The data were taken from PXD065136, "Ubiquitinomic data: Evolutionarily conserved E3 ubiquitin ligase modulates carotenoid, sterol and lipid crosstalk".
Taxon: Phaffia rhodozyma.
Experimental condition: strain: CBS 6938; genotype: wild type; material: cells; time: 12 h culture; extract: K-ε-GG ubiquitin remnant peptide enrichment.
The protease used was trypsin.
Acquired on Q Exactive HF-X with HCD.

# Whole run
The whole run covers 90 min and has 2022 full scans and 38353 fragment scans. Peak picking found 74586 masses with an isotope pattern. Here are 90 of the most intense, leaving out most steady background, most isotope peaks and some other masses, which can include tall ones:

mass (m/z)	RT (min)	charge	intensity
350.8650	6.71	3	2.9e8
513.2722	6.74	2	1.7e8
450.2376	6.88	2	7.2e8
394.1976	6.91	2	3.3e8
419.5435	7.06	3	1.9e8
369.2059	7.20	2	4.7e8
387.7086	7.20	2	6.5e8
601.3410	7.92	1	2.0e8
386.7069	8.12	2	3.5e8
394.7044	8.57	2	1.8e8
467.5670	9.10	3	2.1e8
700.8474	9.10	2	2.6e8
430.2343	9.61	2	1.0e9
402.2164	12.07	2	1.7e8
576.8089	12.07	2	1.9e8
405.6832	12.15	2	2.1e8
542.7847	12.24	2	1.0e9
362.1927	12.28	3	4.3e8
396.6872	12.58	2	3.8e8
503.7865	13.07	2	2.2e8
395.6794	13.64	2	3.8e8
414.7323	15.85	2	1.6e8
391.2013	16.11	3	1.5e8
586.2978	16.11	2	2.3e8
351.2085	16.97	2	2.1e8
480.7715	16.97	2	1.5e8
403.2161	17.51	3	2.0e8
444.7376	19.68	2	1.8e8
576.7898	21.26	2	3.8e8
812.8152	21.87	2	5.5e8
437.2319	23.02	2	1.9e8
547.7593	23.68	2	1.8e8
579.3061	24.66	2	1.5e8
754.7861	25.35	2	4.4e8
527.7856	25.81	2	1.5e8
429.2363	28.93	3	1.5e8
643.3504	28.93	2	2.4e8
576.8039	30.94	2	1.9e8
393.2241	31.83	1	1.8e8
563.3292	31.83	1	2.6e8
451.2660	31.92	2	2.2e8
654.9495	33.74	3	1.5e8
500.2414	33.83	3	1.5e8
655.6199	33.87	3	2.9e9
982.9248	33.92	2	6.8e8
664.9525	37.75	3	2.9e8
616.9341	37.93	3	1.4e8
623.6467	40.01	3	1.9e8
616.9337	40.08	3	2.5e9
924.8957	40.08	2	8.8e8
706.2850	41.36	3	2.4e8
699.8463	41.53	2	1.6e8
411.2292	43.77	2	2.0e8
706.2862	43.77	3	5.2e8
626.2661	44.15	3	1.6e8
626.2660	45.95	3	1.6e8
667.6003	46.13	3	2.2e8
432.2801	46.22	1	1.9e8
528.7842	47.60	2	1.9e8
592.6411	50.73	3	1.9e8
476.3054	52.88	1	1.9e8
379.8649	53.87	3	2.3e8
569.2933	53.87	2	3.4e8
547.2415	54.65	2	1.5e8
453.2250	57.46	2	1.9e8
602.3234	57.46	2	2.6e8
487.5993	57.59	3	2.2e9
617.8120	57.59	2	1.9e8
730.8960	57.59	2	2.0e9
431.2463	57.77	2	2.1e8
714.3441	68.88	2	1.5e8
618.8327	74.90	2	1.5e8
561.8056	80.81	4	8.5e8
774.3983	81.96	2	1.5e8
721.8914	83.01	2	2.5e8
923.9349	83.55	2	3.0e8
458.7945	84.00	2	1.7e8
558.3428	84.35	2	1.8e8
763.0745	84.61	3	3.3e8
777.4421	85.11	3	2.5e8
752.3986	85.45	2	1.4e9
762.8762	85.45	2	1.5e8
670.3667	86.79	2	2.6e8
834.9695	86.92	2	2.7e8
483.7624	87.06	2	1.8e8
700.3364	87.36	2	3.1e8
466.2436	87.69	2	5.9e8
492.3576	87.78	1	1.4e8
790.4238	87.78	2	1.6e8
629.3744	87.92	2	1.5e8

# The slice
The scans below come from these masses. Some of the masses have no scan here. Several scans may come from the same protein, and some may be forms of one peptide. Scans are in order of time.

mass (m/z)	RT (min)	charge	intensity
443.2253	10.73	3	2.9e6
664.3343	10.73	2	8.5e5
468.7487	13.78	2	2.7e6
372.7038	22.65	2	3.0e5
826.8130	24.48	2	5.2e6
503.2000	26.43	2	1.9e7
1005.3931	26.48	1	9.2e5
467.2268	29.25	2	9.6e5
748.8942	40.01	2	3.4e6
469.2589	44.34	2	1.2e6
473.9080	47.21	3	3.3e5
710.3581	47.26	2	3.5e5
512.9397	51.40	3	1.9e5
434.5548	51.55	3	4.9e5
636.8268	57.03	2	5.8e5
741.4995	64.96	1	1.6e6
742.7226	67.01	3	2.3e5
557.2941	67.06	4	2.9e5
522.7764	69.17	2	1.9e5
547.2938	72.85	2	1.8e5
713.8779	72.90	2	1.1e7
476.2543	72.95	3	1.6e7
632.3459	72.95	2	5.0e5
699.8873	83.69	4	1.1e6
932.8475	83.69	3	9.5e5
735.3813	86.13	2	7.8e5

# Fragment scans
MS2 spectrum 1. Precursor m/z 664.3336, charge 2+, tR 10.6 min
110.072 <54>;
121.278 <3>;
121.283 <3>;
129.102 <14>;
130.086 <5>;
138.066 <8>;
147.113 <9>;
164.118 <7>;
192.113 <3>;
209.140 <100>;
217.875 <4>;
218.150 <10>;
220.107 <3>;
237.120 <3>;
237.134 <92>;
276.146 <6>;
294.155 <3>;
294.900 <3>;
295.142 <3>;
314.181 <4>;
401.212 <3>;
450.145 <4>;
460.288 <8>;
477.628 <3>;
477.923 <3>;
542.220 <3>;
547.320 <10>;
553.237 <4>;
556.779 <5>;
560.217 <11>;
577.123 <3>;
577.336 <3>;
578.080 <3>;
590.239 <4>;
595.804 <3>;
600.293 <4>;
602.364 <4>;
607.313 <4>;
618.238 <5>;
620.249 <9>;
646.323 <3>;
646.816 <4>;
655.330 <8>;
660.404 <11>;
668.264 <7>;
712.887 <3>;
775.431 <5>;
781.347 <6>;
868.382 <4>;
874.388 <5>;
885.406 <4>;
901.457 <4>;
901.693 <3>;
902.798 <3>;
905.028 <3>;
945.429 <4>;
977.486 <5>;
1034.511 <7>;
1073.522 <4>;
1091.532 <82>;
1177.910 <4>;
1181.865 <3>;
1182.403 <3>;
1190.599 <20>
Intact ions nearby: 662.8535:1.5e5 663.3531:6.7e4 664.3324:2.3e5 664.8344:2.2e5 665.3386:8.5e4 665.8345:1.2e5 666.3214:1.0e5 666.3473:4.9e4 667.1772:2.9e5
Annotation:
147.113  y1 +K
218.150  y2 +A
460.288  y3 +K(+114.04)
547.320  y4 +S
660.404  y5 +L
775.431  y6 +D
977.486  y8 +SD
1034.511  y9 +G
1091.532  y10 +G
1190.599  y11 +V
595.804  y11^2
237.134  b2 +HV
294.155  b3 +G
553.237  b6 +GSD
668.264  b7 +D
781.347  b8 +L
868.382  b9 +S
129.102  y1-H2O
130.086  y1-NH3
1073.522  y10-H2O
276.146  b3-H2O
209.140  a2
655.330  p-H2O^2
314.181  int(K(+114.04)A)
401.212  int(SK(+114.04)A)
110.072  imm. H
Rank 1: HVGGSDDLSK(+114.04)AK (confidence 99%)
From: glutathione peroxidase (A0A0F7SSF3, Phaffia rhodozyma)

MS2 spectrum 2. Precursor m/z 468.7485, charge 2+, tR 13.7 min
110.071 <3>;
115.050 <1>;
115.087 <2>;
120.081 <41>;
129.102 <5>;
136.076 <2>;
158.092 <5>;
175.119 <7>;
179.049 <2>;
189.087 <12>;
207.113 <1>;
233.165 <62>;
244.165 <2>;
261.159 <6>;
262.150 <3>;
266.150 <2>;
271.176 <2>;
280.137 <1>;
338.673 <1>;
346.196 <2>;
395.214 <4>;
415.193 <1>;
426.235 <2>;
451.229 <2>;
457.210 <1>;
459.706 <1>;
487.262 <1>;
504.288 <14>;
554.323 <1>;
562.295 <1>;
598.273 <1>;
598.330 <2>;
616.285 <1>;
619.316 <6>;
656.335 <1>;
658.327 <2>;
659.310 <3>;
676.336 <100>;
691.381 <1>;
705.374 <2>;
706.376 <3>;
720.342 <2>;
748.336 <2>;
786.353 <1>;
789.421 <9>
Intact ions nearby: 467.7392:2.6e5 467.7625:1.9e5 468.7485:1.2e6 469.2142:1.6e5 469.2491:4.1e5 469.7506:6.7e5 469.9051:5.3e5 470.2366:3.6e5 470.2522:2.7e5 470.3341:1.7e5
Annotation:
175.119  y1 +R
262.150  y2 +S
504.288  y3 +K(+114.04)
619.316  y4 +D
676.336  y5 +G
338.673  y5^2
789.421  y6 +I
395.214  y6^2
261.159  b2 +FI
158.092  y1-NH3
487.262  y3-NH3
659.310  y5-NH3
415.193  b4-H2O
233.165  a2
120.081  imm. F
Rank 1: FIGDK(+114.04)SR (confidence 99%)
From: Nucleolar protein 56 (A0A0F7SEX7, Phaffia rhodozyma)

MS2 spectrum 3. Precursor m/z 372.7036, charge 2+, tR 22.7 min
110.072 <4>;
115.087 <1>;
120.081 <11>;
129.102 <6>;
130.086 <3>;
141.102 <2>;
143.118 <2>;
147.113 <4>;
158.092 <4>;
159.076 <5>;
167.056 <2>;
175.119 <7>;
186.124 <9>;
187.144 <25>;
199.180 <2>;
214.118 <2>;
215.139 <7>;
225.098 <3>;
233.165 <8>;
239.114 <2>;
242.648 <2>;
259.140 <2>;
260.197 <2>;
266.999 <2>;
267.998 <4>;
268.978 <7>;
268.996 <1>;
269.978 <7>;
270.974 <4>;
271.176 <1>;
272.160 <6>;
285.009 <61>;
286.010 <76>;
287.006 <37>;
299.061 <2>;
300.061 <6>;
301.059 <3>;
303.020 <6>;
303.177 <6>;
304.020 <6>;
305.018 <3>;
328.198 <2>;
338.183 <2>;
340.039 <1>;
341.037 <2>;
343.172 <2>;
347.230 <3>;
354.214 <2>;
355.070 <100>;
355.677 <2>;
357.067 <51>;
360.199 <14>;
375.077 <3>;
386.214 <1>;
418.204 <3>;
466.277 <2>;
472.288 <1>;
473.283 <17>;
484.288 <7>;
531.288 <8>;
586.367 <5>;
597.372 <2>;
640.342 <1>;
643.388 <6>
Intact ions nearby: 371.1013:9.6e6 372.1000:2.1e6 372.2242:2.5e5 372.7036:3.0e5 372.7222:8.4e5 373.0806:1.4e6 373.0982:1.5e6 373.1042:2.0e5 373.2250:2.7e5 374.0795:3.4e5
Annotation:
175.119  y1 +R
303.177  y3 +GA
418.204  y4 +D
531.288  y5 +L
214.118  b2 +NV
158.092  y1-NH3
186.124  a2
Rank 1: NVLDGAR (confidence 90%)
From: Nucleolar protein 56 (A0A0F7SEX7, Phaffia rhodozyma)

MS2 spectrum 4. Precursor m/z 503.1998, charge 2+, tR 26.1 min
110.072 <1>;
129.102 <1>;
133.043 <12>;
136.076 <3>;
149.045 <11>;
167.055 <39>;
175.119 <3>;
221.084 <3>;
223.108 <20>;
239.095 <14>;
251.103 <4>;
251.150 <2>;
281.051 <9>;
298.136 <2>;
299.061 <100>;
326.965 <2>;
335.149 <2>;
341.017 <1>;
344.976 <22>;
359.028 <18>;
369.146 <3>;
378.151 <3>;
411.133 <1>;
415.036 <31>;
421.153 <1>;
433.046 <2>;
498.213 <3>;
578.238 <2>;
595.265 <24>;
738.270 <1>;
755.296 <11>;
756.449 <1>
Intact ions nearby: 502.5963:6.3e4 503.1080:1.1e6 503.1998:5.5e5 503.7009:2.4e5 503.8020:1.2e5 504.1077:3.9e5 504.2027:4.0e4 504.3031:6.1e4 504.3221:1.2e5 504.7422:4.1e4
Annotation:
175.119  y1 +R
335.149  y2 +C(+57.02)
498.213  y3 +Y
595.265  y4 +P
298.136  y4^2
755.296  y5 +C(+57.02)
378.151  y5^2
251.103  b2 +SY
411.133  b3 +C(+57.02)
578.238  y4-NH3
738.270  y5-NH3
223.108  a2
421.153  int(YC(+57.02)P)
133.043  imm. C(cam)
136.076  imm. Y
Rank 1: SYC(+57.02)PYC(+57.02)R (confidence 99%)
From: glutathione peroxidase (A0A0F7SSF3, Phaffia rhodozyma)

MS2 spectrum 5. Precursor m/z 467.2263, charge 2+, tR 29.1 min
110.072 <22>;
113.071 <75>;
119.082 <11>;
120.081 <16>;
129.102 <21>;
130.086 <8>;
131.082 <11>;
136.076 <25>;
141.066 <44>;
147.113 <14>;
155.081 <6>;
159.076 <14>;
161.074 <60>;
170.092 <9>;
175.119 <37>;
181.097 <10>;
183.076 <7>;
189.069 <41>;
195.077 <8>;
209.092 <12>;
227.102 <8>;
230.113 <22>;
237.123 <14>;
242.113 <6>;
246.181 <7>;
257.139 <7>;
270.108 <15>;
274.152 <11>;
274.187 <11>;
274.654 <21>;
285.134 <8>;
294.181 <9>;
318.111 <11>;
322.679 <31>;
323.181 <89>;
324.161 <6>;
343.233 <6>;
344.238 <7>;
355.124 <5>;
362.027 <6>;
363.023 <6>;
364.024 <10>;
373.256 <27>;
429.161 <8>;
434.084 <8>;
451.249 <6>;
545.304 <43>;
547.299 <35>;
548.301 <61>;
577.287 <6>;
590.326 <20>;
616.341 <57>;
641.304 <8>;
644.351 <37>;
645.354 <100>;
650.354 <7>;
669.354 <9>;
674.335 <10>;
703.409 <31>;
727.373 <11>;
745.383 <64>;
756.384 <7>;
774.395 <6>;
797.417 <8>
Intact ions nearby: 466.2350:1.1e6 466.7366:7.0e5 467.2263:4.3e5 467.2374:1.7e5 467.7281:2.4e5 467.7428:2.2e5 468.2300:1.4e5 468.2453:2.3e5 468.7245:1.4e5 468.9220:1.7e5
Annotation:
175.119  y1 +R
274.187  y2 +V
373.256  y3 +V
545.304  y5 +GD
616.341  y6 +A
745.383  y7 +E
189.069  b2 +GM
318.111  b3 +E
727.373  y7-H2O
161.074  a2
Rank 1: GMEAGDVVR (confidence 99%)
From: Nucleolar protein 56 (A0A0F7SEX7, Phaffia rhodozyma)

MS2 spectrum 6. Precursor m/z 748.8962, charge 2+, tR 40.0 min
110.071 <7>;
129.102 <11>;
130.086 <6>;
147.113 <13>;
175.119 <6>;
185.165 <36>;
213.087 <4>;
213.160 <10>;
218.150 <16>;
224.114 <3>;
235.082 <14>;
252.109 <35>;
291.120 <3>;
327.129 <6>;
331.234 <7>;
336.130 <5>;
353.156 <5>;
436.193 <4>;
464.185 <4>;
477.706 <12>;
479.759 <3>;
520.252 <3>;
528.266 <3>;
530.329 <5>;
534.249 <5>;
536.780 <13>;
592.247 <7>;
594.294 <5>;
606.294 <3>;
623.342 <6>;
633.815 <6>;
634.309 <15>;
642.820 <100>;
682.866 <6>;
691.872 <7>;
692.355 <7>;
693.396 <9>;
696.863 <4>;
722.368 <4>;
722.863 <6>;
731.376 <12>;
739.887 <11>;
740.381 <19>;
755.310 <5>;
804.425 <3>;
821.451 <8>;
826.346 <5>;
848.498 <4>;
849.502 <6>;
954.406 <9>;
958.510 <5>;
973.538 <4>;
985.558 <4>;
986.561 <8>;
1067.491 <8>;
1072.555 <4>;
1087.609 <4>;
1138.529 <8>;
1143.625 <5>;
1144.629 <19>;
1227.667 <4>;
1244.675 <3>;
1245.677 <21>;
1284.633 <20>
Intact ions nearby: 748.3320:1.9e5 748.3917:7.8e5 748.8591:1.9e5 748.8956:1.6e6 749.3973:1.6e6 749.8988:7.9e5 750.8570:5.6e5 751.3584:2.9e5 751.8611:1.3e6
Annotation:
147.113  y1 +K
218.150  y2 +A
331.234  y3 +L
530.329  y5 +AQ
693.396  y6 +Y
821.451  y7 +Q
958.510  y8 +H
479.759  y8^2
1072.555  y9 +N
536.780  y9^2
594.294  y10^2 +D
1284.633  y11 +P
642.820  y11^2
692.355  y12^2 +V
213.160  b2 +IV
129.102  y1-H2O
130.086  y1-NH3
804.425  y7-NH3
528.266  y9-NH3^2
633.815  y11-H2O^2
634.309  y11-NH3^2
185.165  a2
739.887  p-H2O^2
740.381  p-NH3^2
213.087  int(PD)
224.114  int(NH-CO)
252.109  int(NH)
327.129  int(PDN)
464.185  int(PDNH)
592.247  int(PDNHQ)
755.310  int(PDNHQY)
110.071  imm. H
Rank 1: IVPDNHQYAQLAK (confidence 99%)
From: Nucleolar protein 56 (A0A0F7SEX7, Phaffia rhodozyma)

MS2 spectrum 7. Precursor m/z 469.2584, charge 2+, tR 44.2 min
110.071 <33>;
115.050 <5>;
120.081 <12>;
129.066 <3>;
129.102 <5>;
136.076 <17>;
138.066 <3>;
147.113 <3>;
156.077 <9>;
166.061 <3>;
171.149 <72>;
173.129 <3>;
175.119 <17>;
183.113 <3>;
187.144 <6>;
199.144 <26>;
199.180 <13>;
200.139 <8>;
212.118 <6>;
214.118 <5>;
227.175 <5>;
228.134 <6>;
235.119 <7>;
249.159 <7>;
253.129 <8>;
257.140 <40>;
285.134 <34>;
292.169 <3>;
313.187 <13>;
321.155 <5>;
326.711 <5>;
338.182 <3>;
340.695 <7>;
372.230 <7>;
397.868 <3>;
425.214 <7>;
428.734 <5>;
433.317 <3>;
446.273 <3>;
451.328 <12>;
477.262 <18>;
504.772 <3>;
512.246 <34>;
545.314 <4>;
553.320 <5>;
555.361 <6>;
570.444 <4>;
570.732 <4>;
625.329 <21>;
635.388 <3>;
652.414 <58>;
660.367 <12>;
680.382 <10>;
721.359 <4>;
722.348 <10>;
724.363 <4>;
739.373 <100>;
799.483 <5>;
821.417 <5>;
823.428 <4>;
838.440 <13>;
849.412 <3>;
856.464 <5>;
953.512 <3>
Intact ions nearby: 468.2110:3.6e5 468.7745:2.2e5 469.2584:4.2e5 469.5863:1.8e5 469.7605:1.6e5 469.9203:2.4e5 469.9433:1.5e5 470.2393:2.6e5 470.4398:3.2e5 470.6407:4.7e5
Annotation:
175.119  y1 +R
338.182  y2 +Y
425.214  y3 +S
512.246  y4 +S
625.329  y5 +L
739.373  y6 +N
838.440  y7 +V
199.144  b2 +VV
313.187  b3 +N
321.155  y2-NH3
721.359  y6-H2O
722.348  y6-NH3
821.417  y7-NH3
171.149  a2
200.139  int(NL-CO)
214.118  int(VN)
228.134  int(NL)
136.076  imm. Y
Rank 1: VVNLSSYR (confidence 99%)
From: Nucleolar protein 56 (A0A0F7SEX7, Phaffia rhodozyma)

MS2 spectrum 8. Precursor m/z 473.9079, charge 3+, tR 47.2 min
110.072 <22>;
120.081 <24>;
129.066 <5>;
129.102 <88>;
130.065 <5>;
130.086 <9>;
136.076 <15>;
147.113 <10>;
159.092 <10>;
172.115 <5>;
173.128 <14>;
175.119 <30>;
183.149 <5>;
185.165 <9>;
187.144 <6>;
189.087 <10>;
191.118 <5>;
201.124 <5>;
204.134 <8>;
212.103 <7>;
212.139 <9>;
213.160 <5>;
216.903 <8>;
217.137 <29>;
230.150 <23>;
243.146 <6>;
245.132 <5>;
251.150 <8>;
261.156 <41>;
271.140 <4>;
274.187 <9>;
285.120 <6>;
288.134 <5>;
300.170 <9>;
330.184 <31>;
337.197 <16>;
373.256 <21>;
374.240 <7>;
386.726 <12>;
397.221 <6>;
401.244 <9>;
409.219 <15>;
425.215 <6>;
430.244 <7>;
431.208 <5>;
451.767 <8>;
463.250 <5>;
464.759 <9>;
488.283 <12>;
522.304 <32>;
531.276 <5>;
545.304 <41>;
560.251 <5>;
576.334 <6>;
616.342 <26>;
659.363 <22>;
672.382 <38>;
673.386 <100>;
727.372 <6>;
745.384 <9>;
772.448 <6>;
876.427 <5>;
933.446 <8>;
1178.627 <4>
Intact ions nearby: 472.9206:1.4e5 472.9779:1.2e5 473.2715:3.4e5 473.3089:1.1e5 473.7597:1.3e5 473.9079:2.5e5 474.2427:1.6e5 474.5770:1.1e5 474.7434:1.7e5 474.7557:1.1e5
Relative to scan 5, the neutral mass is about 486.26 Da heavier. Shared peaks include that scan's y1, y2, y3, y5, y6 and y7.
Annotation:
175.119  y1 +R
274.187  y2 +V
373.256  y3 +V
488.283  y4 +D
545.304  y5 +G
616.342  y6 +A
745.384  y7 +E
876.427  y8 +M
933.446  y9 +G
245.132  b2 +ML
727.372  y7-H2O
217.137  a2
431.208  int(K(+114.04)GM)
560.251  int(K(+114.04)GME)
Rank 1: MLK(+114.04)GMEAGDVVR (confidence 99%)
From: Nucleolar protein 56 (A0A0F7SEX7, Phaffia rhodozyma)
Likely interfering peptide: SSLHLFSR/2 at m/z 473.76, with y3 409.219, b4 425.215, y4 522.304, y5 659.363, y6 772.448

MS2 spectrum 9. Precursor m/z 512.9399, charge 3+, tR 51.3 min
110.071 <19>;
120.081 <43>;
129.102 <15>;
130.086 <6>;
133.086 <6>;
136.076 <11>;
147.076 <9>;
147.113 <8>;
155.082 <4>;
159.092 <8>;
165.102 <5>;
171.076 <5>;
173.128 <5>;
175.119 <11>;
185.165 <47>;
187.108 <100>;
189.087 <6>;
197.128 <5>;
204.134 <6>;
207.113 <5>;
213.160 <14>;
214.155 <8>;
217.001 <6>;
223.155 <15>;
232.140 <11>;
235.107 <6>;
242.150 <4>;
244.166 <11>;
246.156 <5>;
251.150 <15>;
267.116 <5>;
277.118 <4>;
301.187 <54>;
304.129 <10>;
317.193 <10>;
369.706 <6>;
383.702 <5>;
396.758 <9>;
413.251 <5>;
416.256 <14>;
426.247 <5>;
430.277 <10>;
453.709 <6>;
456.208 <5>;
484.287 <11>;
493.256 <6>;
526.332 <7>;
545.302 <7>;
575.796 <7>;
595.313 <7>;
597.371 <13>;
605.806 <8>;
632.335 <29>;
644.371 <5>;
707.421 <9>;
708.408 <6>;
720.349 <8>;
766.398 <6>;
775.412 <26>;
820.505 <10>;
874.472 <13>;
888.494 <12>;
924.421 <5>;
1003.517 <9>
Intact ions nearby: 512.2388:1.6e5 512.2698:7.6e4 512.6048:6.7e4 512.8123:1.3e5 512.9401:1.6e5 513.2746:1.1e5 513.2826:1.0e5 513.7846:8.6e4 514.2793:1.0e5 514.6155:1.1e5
Annotation:
175.119  y1 +R
246.156  y2 +A
317.193  y3 +A
430.277  y4 +L
545.302  y5 +D
632.335  y6 +S
874.472  y7 +K(+114.04)
1003.517  y8 +E
575.796  y9^2 +F
213.160  b2 +LV
413.251  y4-NH3
493.256  y8-H2O^2
185.165  a2
120.081  imm. F
Rank 1: LVSSFEK(+114.04)SDLAAR (confidence 99%)
From: Transporter, ABC superfamily (Breast cancer resistance protein) (A0A0F7SPT9, Phaffia rhodozyma)

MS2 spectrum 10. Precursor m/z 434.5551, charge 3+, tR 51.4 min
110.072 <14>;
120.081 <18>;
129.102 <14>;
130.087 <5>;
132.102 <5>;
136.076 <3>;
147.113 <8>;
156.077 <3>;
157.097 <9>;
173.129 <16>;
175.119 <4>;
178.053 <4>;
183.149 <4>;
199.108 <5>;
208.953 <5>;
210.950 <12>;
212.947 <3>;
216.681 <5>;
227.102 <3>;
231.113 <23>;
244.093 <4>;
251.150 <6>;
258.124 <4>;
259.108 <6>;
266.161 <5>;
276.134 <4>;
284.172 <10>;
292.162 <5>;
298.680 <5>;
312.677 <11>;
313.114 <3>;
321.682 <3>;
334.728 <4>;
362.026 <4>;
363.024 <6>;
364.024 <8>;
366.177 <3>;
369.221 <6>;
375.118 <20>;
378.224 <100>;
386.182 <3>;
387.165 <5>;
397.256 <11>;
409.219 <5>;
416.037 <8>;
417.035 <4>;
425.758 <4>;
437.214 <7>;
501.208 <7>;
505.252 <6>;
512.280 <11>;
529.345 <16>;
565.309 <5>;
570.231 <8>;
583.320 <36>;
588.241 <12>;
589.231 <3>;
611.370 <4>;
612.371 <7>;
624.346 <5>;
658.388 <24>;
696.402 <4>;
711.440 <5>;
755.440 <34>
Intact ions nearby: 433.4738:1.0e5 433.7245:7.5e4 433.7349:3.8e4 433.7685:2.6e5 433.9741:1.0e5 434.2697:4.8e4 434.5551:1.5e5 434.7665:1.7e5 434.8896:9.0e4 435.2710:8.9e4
Annotation:
147.113  y1 +K
284.172  y2 +H
397.256  y3 +L
512.280  y4 +D
583.320  y5 +A
292.162  y5^2
696.402  y6 +I
276.134  b2 +QF
129.102  y1-H2O
130.087  y1-NH3
266.161  y2-H2O
565.309  y5-H2O
505.252  y9-NH3^2
258.124  b2-H2O
259.108  b2-NH3
386.182  b3-H2O
387.165  b3-NH3
501.208  b4-H2O
588.241  b5-H2O
589.231  b5-NH3
366.177  int(DLH)
437.214  int(ADLH)
110.072  imm. H
120.081  imm. F
Rank 1: QFQDSIADLHK (confidence 99%)
From: Nucleolar protein 56 (A0A0F7SEX7, Phaffia rhodozyma)

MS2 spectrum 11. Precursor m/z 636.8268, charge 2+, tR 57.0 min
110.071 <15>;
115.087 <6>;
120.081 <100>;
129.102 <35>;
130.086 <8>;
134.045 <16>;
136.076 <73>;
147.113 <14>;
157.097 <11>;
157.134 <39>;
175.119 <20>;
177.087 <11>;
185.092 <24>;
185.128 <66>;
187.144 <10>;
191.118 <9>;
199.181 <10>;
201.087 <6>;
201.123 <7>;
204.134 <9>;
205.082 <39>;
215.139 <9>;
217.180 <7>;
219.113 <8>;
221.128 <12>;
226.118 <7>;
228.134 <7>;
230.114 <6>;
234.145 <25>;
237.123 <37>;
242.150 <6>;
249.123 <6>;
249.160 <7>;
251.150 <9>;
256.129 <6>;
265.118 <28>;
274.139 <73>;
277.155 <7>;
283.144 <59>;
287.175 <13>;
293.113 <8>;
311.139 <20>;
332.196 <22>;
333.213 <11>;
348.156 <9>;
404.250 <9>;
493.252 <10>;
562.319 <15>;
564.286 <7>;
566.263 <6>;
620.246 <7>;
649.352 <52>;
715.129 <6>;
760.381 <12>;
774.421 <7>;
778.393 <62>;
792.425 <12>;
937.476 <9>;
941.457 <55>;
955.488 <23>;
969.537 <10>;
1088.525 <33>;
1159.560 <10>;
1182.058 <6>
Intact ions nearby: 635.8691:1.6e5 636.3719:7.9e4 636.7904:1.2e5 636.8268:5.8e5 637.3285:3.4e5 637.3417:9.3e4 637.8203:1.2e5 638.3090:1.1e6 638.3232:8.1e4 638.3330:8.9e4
Annotation:
147.113  y1 +K
234.145  y2 +S
333.213  y3 +V
404.250  y4 +A
562.319  y6 +GT
649.352  y7 +S
778.393  y8 +E
941.457  y9 +Y
1088.525  y10 +F
1159.560  y11 +A
185.128  b2 +LA
332.196  b3 +F
129.102  y1-H2O
130.086  y1-NH3
760.381  y8-H2O
157.134  a2
191.118  int(AF-CO)
219.113  int(AF)
230.114  int(GTA)
265.118  int(YE-CO)
283.144  int(FY-CO)
293.113  int(YE)
311.139  int(FY)
120.081  imm. F
136.076  imm. Y
Rank 1: LAFYESGTAVSK (confidence 99%)
From: Nucleolar protein 56 (A0A0F7SEX7, Phaffia rhodozyma)

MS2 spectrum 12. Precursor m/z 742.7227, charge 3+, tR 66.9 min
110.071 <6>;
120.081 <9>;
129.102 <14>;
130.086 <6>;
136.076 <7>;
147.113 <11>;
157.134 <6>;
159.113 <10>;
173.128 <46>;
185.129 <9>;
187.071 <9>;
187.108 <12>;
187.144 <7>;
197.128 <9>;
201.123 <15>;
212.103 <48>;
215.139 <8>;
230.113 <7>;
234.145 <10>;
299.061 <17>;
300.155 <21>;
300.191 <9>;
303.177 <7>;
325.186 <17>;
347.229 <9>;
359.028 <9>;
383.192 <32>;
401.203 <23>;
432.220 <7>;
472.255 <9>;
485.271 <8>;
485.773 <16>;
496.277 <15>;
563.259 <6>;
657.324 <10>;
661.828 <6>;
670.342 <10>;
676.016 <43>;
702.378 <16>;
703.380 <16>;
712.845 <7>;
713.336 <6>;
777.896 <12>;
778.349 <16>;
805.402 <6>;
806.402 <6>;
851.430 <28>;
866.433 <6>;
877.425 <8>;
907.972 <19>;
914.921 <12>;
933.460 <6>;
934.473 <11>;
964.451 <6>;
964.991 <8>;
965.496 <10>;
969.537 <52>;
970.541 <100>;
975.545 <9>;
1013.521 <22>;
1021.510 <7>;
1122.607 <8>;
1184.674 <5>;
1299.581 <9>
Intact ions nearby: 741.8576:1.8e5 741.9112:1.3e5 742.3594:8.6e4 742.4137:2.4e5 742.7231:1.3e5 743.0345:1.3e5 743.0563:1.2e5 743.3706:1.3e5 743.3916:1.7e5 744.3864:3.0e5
Annotation:
147.113  y1 +K
234.145  y2 +S
347.229  y3 +L
877.425  y9
657.324  y12^2 +GK(+114.04)H
777.896  y14^2 +IQ
851.430  y15^2 +F
907.972  y16^2 +I
964.991  y17^2 +N
1013.521  y18^2 +P
676.016  y18^3
201.123  b2 +TV
970.541  b9
129.102  y1-H2O
130.086  y1-NH3
712.845  y13-NH3^2
173.128  a2
325.186  int(PNI)
472.255  int(PNIF)
110.071  imm. H
120.081  imm. F
965.496  y17^2 iso1
Rank 1: TVPNIFIQGK(+114.04)HVGGSDDLSK (confidence 99%)
From: glutathione peroxidase (A0A0F7SSF3, Phaffia rhodozyma)

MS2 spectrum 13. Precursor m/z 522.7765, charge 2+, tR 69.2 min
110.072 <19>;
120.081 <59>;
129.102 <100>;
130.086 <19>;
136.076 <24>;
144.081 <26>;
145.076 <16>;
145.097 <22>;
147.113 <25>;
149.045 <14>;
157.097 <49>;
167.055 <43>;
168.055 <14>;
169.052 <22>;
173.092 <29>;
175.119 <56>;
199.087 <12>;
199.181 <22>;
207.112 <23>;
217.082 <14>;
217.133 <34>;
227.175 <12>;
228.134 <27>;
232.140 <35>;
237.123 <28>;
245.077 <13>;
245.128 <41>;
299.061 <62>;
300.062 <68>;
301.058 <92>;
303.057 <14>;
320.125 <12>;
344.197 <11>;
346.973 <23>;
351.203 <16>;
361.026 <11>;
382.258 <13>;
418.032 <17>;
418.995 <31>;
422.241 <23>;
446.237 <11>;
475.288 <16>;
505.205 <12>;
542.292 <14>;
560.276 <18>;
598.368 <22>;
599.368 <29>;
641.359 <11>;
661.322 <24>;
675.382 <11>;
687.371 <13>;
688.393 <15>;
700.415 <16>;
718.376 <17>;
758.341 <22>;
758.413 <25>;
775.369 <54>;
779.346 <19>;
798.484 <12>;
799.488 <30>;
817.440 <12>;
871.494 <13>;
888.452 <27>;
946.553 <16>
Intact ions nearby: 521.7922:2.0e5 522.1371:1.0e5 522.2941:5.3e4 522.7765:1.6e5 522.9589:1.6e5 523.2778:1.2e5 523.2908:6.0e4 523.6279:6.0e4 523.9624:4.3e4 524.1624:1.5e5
Annotation: none made
Rank 1: no confident match

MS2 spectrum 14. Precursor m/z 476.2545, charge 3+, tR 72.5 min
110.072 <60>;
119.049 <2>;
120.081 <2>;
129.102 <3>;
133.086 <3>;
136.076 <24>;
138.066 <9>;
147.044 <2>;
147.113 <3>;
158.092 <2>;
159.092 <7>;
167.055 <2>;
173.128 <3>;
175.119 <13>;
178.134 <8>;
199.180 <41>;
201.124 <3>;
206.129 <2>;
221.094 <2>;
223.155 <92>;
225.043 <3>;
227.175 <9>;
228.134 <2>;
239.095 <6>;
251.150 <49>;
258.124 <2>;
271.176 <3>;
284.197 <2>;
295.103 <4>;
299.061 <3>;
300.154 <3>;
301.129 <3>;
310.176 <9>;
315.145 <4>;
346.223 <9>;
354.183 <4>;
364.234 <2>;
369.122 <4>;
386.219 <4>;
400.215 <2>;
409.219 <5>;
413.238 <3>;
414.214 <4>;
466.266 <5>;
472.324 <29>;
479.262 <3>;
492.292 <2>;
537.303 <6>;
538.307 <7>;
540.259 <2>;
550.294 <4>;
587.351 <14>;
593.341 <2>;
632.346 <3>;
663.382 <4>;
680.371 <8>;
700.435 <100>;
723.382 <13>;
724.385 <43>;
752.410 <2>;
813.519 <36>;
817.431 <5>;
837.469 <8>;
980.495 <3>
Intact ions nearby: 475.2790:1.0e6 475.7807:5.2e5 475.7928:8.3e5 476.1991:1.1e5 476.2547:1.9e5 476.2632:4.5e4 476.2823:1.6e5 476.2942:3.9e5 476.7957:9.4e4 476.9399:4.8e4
Annotation:
175.119  y1 +R
492.292  y4 +FIG
593.341  y5 +T
680.371  y6 +S
817.431  y7 +H
409.219  y7^2
980.495  y8 +Y
632.346  y11^2 +GLI
221.094  b2 +YG
158.092  y1-NH3
400.215  y7-H2O^2
110.072  imm. H
120.081  imm. F
136.076  imm. Y
Rank 1: YGLIYHSTFIGR (confidence 99%)
From: Nucleolar protein 56 (A0A0F7SEX7, Phaffia rhodozyma)
Likely interfering peptide: HILDALLR/2 at m/z 475.79, with b2 251.150, b3 364.234, y4 472.324, b4 479.262, b5 550.294, y5 587.351, b6 663.382, y6 700.435, y7 813.519

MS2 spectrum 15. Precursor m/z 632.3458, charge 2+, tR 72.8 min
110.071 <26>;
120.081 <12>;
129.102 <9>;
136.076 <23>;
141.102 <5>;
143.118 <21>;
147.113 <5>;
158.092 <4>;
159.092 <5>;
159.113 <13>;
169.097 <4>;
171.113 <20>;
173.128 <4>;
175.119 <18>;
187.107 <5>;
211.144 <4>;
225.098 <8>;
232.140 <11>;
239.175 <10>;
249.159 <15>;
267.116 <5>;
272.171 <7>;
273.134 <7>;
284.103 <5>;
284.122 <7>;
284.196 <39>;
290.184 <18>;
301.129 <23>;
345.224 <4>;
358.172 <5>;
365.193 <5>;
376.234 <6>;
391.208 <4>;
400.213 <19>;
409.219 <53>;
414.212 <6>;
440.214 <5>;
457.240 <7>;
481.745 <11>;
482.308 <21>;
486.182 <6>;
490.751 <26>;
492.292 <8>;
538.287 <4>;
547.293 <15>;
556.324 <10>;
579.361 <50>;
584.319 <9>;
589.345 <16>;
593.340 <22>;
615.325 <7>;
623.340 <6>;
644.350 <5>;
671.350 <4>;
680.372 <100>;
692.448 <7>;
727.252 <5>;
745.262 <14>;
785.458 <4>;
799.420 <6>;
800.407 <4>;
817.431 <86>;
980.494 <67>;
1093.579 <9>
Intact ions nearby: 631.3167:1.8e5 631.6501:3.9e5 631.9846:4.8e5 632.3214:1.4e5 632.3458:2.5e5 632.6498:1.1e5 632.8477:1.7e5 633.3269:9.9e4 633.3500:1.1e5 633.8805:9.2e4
Relative to scan 14, the neutral mass is about 163.06 Da lighter. The two peak together, so the shorter may have broken off the longer in the ion source. The peaks in common include that scan's y1, y4, y5, y6, y7, y7^2 and y8.
Annotation:
175.119  y1 +R
232.140  y2 +G
345.224  y3 +I
492.292  y4 +F
593.340  y5 +T
680.372  y6 +S
817.431  y7 +H
409.219  y7^2
980.494  y8 +Y
490.751  y8^2
1093.579  y9 +I
547.293  y9^2
171.113  b2 +GL
284.196  b3 +I
584.319  b5 +YH
671.350  b6 +S
158.092  y1-NH3
799.420  y7-H2O
800.407  y7-NH3
400.213  y7-H2O^2
481.745  y8-H2O^2
538.287  y9-H2O^2
143.118  a2
556.324  a5
623.340  p-H2O^2
225.098  int(HS)
273.134  int(YH-CO)
301.129  int(YH)
414.212  int(IYH)
110.071  imm. H
120.081  imm. F
136.076  imm. Y
Rank 1: GLIYHSTFIGR (confidence 99%)
From: Nucleolar protein 56 (A0A0F7SEX7, Phaffia rhodozyma)

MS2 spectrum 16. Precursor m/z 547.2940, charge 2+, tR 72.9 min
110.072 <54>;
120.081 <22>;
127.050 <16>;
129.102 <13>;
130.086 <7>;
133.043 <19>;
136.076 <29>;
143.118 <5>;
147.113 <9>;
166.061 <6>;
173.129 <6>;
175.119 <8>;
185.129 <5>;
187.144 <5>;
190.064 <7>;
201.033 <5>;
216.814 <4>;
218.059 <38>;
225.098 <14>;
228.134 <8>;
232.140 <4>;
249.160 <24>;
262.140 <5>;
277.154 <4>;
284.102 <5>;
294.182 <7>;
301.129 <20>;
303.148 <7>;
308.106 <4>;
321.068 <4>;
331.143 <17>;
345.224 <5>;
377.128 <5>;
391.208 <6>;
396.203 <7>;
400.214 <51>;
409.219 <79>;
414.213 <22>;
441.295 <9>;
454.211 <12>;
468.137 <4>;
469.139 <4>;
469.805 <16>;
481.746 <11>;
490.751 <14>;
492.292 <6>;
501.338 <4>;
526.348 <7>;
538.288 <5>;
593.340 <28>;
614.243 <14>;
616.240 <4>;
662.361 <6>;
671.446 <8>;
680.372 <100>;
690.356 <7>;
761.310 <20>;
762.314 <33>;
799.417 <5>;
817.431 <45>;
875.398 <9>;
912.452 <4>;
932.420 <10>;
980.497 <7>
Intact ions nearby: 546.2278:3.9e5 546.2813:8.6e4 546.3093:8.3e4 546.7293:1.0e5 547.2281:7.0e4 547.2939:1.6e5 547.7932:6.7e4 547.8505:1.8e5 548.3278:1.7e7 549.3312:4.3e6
Compared with scan 15, the neutral mass is about 170.10 Da lighter. Recurring here: scan 15's y3, y4, y5, y6, y7, y7^2, y8 and y8^2. Shifted by that mass: that scan's b5 to 414.213 (b3 here).
Annotation:
175.119  y1 +R
232.140  y2 +G
345.224  y3 +I
492.292  y4 +F
593.340  y5 +T
680.372  y6 +S
817.431  y7 +H
409.219  y7^2
980.497  y8 +Y
490.751  y8^2
277.154  b2 +IY
414.213  b3 +H
662.361  y6-H2O
799.417  y7-H2O
400.214  y7-H2O^2
481.746  y8-H2O^2
396.203  b3-H2O
249.160  a2
538.288  p-H2O^2
225.098  int(HS)
301.129  int(YH)
110.072  imm. H
120.081  imm. F
136.076  imm. Y
Rank 1: IYHSTFIGR (confidence 99%)
From: Nucleolar protein 56 (A0A0F7SEX7, Phaffia rhodozyma)

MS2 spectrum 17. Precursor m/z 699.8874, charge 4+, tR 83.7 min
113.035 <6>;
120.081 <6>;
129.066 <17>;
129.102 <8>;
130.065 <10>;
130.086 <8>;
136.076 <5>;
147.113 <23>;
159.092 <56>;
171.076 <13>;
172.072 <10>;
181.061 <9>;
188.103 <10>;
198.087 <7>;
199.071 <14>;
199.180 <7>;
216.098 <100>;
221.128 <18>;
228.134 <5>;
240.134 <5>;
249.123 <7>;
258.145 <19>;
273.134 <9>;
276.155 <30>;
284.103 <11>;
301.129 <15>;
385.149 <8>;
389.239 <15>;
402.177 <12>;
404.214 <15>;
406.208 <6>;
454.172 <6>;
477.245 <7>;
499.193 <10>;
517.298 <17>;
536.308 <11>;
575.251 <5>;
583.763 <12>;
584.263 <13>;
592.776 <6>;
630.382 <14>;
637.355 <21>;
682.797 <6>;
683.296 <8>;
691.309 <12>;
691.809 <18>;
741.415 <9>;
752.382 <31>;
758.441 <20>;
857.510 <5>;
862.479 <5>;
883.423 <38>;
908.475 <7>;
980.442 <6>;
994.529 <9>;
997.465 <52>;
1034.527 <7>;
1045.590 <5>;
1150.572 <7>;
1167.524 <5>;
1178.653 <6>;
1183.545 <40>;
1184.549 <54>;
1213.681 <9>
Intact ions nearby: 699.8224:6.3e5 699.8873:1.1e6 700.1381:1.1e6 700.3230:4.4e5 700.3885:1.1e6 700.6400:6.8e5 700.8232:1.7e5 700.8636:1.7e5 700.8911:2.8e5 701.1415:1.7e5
Annotation:
147.113  y1 +K
276.155  y2 +E
404.214  y4 +GA
517.298  y5 +L
630.382  y6 +I
758.441  y7 +Q
857.510  y8 +V
1045.590  y10 +ST
1213.681  y12 +PA
994.529  b10
1178.653  b12 +LA
129.102  y1-H2O
130.086  y1-NH3
258.145  y2-H2O
741.415  y7-NH3
862.479  b9-H2O
199.180  a2
477.245  int(AK(+114.04)Y)
136.076  imm. Y
Rank 1: LISHAGSLTNLAK(+114.04)YPASTVQILGAEK (confidence 90%)
From: Nucleolar protein 56 (A0A0F7SEX7, Phaffia rhodozyma)
Likely interfering peptide: TNWNMDTFIEK/2 at m/z 699.82, with b2 216.098, y3 389.239, b3 402.177, y4 536.308, y5 637.355, y6 752.382, y7 883.423, y8 997.465, y9 1183.545

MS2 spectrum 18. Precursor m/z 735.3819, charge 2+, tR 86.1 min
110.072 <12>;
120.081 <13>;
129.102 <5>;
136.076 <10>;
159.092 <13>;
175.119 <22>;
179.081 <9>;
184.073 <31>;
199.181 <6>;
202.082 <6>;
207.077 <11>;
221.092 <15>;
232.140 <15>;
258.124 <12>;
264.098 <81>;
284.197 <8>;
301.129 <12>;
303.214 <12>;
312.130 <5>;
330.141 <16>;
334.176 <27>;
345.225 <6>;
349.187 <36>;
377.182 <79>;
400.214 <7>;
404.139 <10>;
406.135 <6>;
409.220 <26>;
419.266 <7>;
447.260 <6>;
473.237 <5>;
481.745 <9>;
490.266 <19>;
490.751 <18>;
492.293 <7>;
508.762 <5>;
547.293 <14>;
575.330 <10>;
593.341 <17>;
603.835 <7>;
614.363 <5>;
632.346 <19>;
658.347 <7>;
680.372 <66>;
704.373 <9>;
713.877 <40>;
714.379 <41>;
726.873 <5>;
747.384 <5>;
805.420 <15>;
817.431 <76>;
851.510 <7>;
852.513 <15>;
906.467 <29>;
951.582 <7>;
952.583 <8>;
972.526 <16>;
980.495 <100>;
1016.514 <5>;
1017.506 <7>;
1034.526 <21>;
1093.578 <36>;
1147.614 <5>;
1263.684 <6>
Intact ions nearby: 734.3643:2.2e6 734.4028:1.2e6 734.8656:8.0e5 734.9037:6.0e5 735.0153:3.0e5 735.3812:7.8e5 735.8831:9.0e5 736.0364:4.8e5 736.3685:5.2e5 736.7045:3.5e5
Against scan 14, the neutral mass is about 43.01 Da heavier. The peaks in common include that scan's y1, y4, y5, y6, y7, y7^2, y8 and y11^2. Shifted by that mass: that scan's b2 to 264.098.
Annotation:
175.119  y1 +R
232.140  y2 +G
345.225  y3 +I
492.293  y4 +F
593.341  y5 +T
680.372  y6 +S
817.431  y7 +H
409.220  y7^2
980.495  y8 +Y
490.751  y8^2
1093.578  y9 +I
547.293  y9^2
603.835  y10^2 +L
1263.684  y11 +G
632.346  y11^2
207.077  b1 +(+43.01)-Y
264.098  b2 +G
377.182  b3 +L
490.266  b4 +I
575.330  y5-H2O
400.214  y7-H2O^2
481.745  y8-H2O^2
179.081  a1
349.187  a3
726.873  p-NH3^2
284.197  int(GLI)
301.129  int(YH)
447.260  int(GLIY)
110.072  imm. H
120.081  imm. F
136.076  imm. Y
Rank 1: (+43.01)-YGLIYHSTFIGR (confidence 90%)
From: Nucleolar protein 56 (A0A0F7SEX7, Phaffia rhodozyma)

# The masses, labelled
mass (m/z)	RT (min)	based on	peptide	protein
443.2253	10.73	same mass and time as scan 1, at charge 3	HVGGSDDLSK(+114.04)AK	glutathione peroxidase (A0A0F7SSF3)
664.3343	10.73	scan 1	HVGGSDDLSK(+114.04)AK	glutathione peroxidase (A0A0F7SSF3)
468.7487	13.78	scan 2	FIGDK(+114.04)SR	Nucleolar protein 56 (A0A0F7SEX7)
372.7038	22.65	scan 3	NVLDGAR	Nucleolar protein 56 (A0A0F7SEX7)
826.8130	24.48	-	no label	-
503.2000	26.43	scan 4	SYC(+57.02)PYC(+57.02)R	glutathione peroxidase (A0A0F7SSF3)
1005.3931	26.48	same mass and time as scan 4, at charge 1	SYC(+57.02)PYC(+57.02)R	glutathione peroxidase (A0A0F7SSF3)
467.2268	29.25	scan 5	GMEAGDVVR	Nucleolar protein 56 (A0A0F7SEX7)
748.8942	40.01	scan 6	IVPDNHQYAQLAK	Nucleolar protein 56 (A0A0F7SEX7)
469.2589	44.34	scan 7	VVNLSSYR	Nucleolar protein 56 (A0A0F7SEX7)
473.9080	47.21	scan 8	MLK(+114.04)GMEAGDVVR	Nucleolar protein 56 (A0A0F7SEX7)
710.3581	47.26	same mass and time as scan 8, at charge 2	MLK(+114.04)GMEAGDVVR	Nucleolar protein 56 (A0A0F7SEX7)
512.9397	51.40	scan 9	LVSSFEK(+114.04)SDLAAR	Transporter, ABC superfamily (Breast cancer resistance protein) (A0A0F7SPT9)
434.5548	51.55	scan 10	QFQDSIADLHK	Nucleolar protein 56 (A0A0F7SEX7)
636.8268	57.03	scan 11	LAFYESGTAVSK	Nucleolar protein 56 (A0A0F7SEX7)
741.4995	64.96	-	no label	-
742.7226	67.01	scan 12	TVPNIFIQGK(+114.04)HVGGSDDLSK	glutathione peroxidase (A0A0F7SSF3)
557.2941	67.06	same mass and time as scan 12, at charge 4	TVPNIFIQGK(+114.04)HVGGSDDLSK	glutathione peroxidase (A0A0F7SSF3)
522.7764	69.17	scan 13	no label	-
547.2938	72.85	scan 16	IYHSTFIGR	Nucleolar protein 56 (A0A0F7SEX7)
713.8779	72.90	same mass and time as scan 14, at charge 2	YGLIYHSTFIGR	Nucleolar protein 56 (A0A0F7SEX7)
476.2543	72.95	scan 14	YGLIYHSTFIGR	Nucleolar protein 56 (A0A0F7SEX7)
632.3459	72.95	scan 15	GLIYHSTFIGR	Nucleolar protein 56 (A0A0F7SEX7)
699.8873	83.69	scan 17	LISHAGSLTNLAK(+114.04)YPASTVQILGAEK	Nucleolar protein 56 (A0A0F7SEX7)
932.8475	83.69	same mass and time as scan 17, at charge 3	LISHAGSLTNLAK(+114.04)YPASTVQILGAEK	Nucleolar protein 56 (A0A0F7SEX7)
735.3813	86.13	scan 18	(+43.01)-YGLIYHSTFIGR	Nucleolar protein 56 (A0A0F7SEX7)

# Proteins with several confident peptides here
- Scans 1, 4 and 12: 3 peptides of glutathione peroxidase (A0A0F7SSF3, Phaffia rhodozyma). These scans cover residues 24-30 and 73-94 of its 105 residues.
- Scans 2, 3, 5, 6, 7, 8, 10, 11, 14, 15, 16, 17 and 18: 12 peptides of Nucleolar protein 56 (A0A0F7SEX7, Phaffia rhodozyma). These scans cover residues 32-42, 142-153, 213-232, 254-260, 282-289, 319-344, 359-370 and 416-427 of its 524 residues.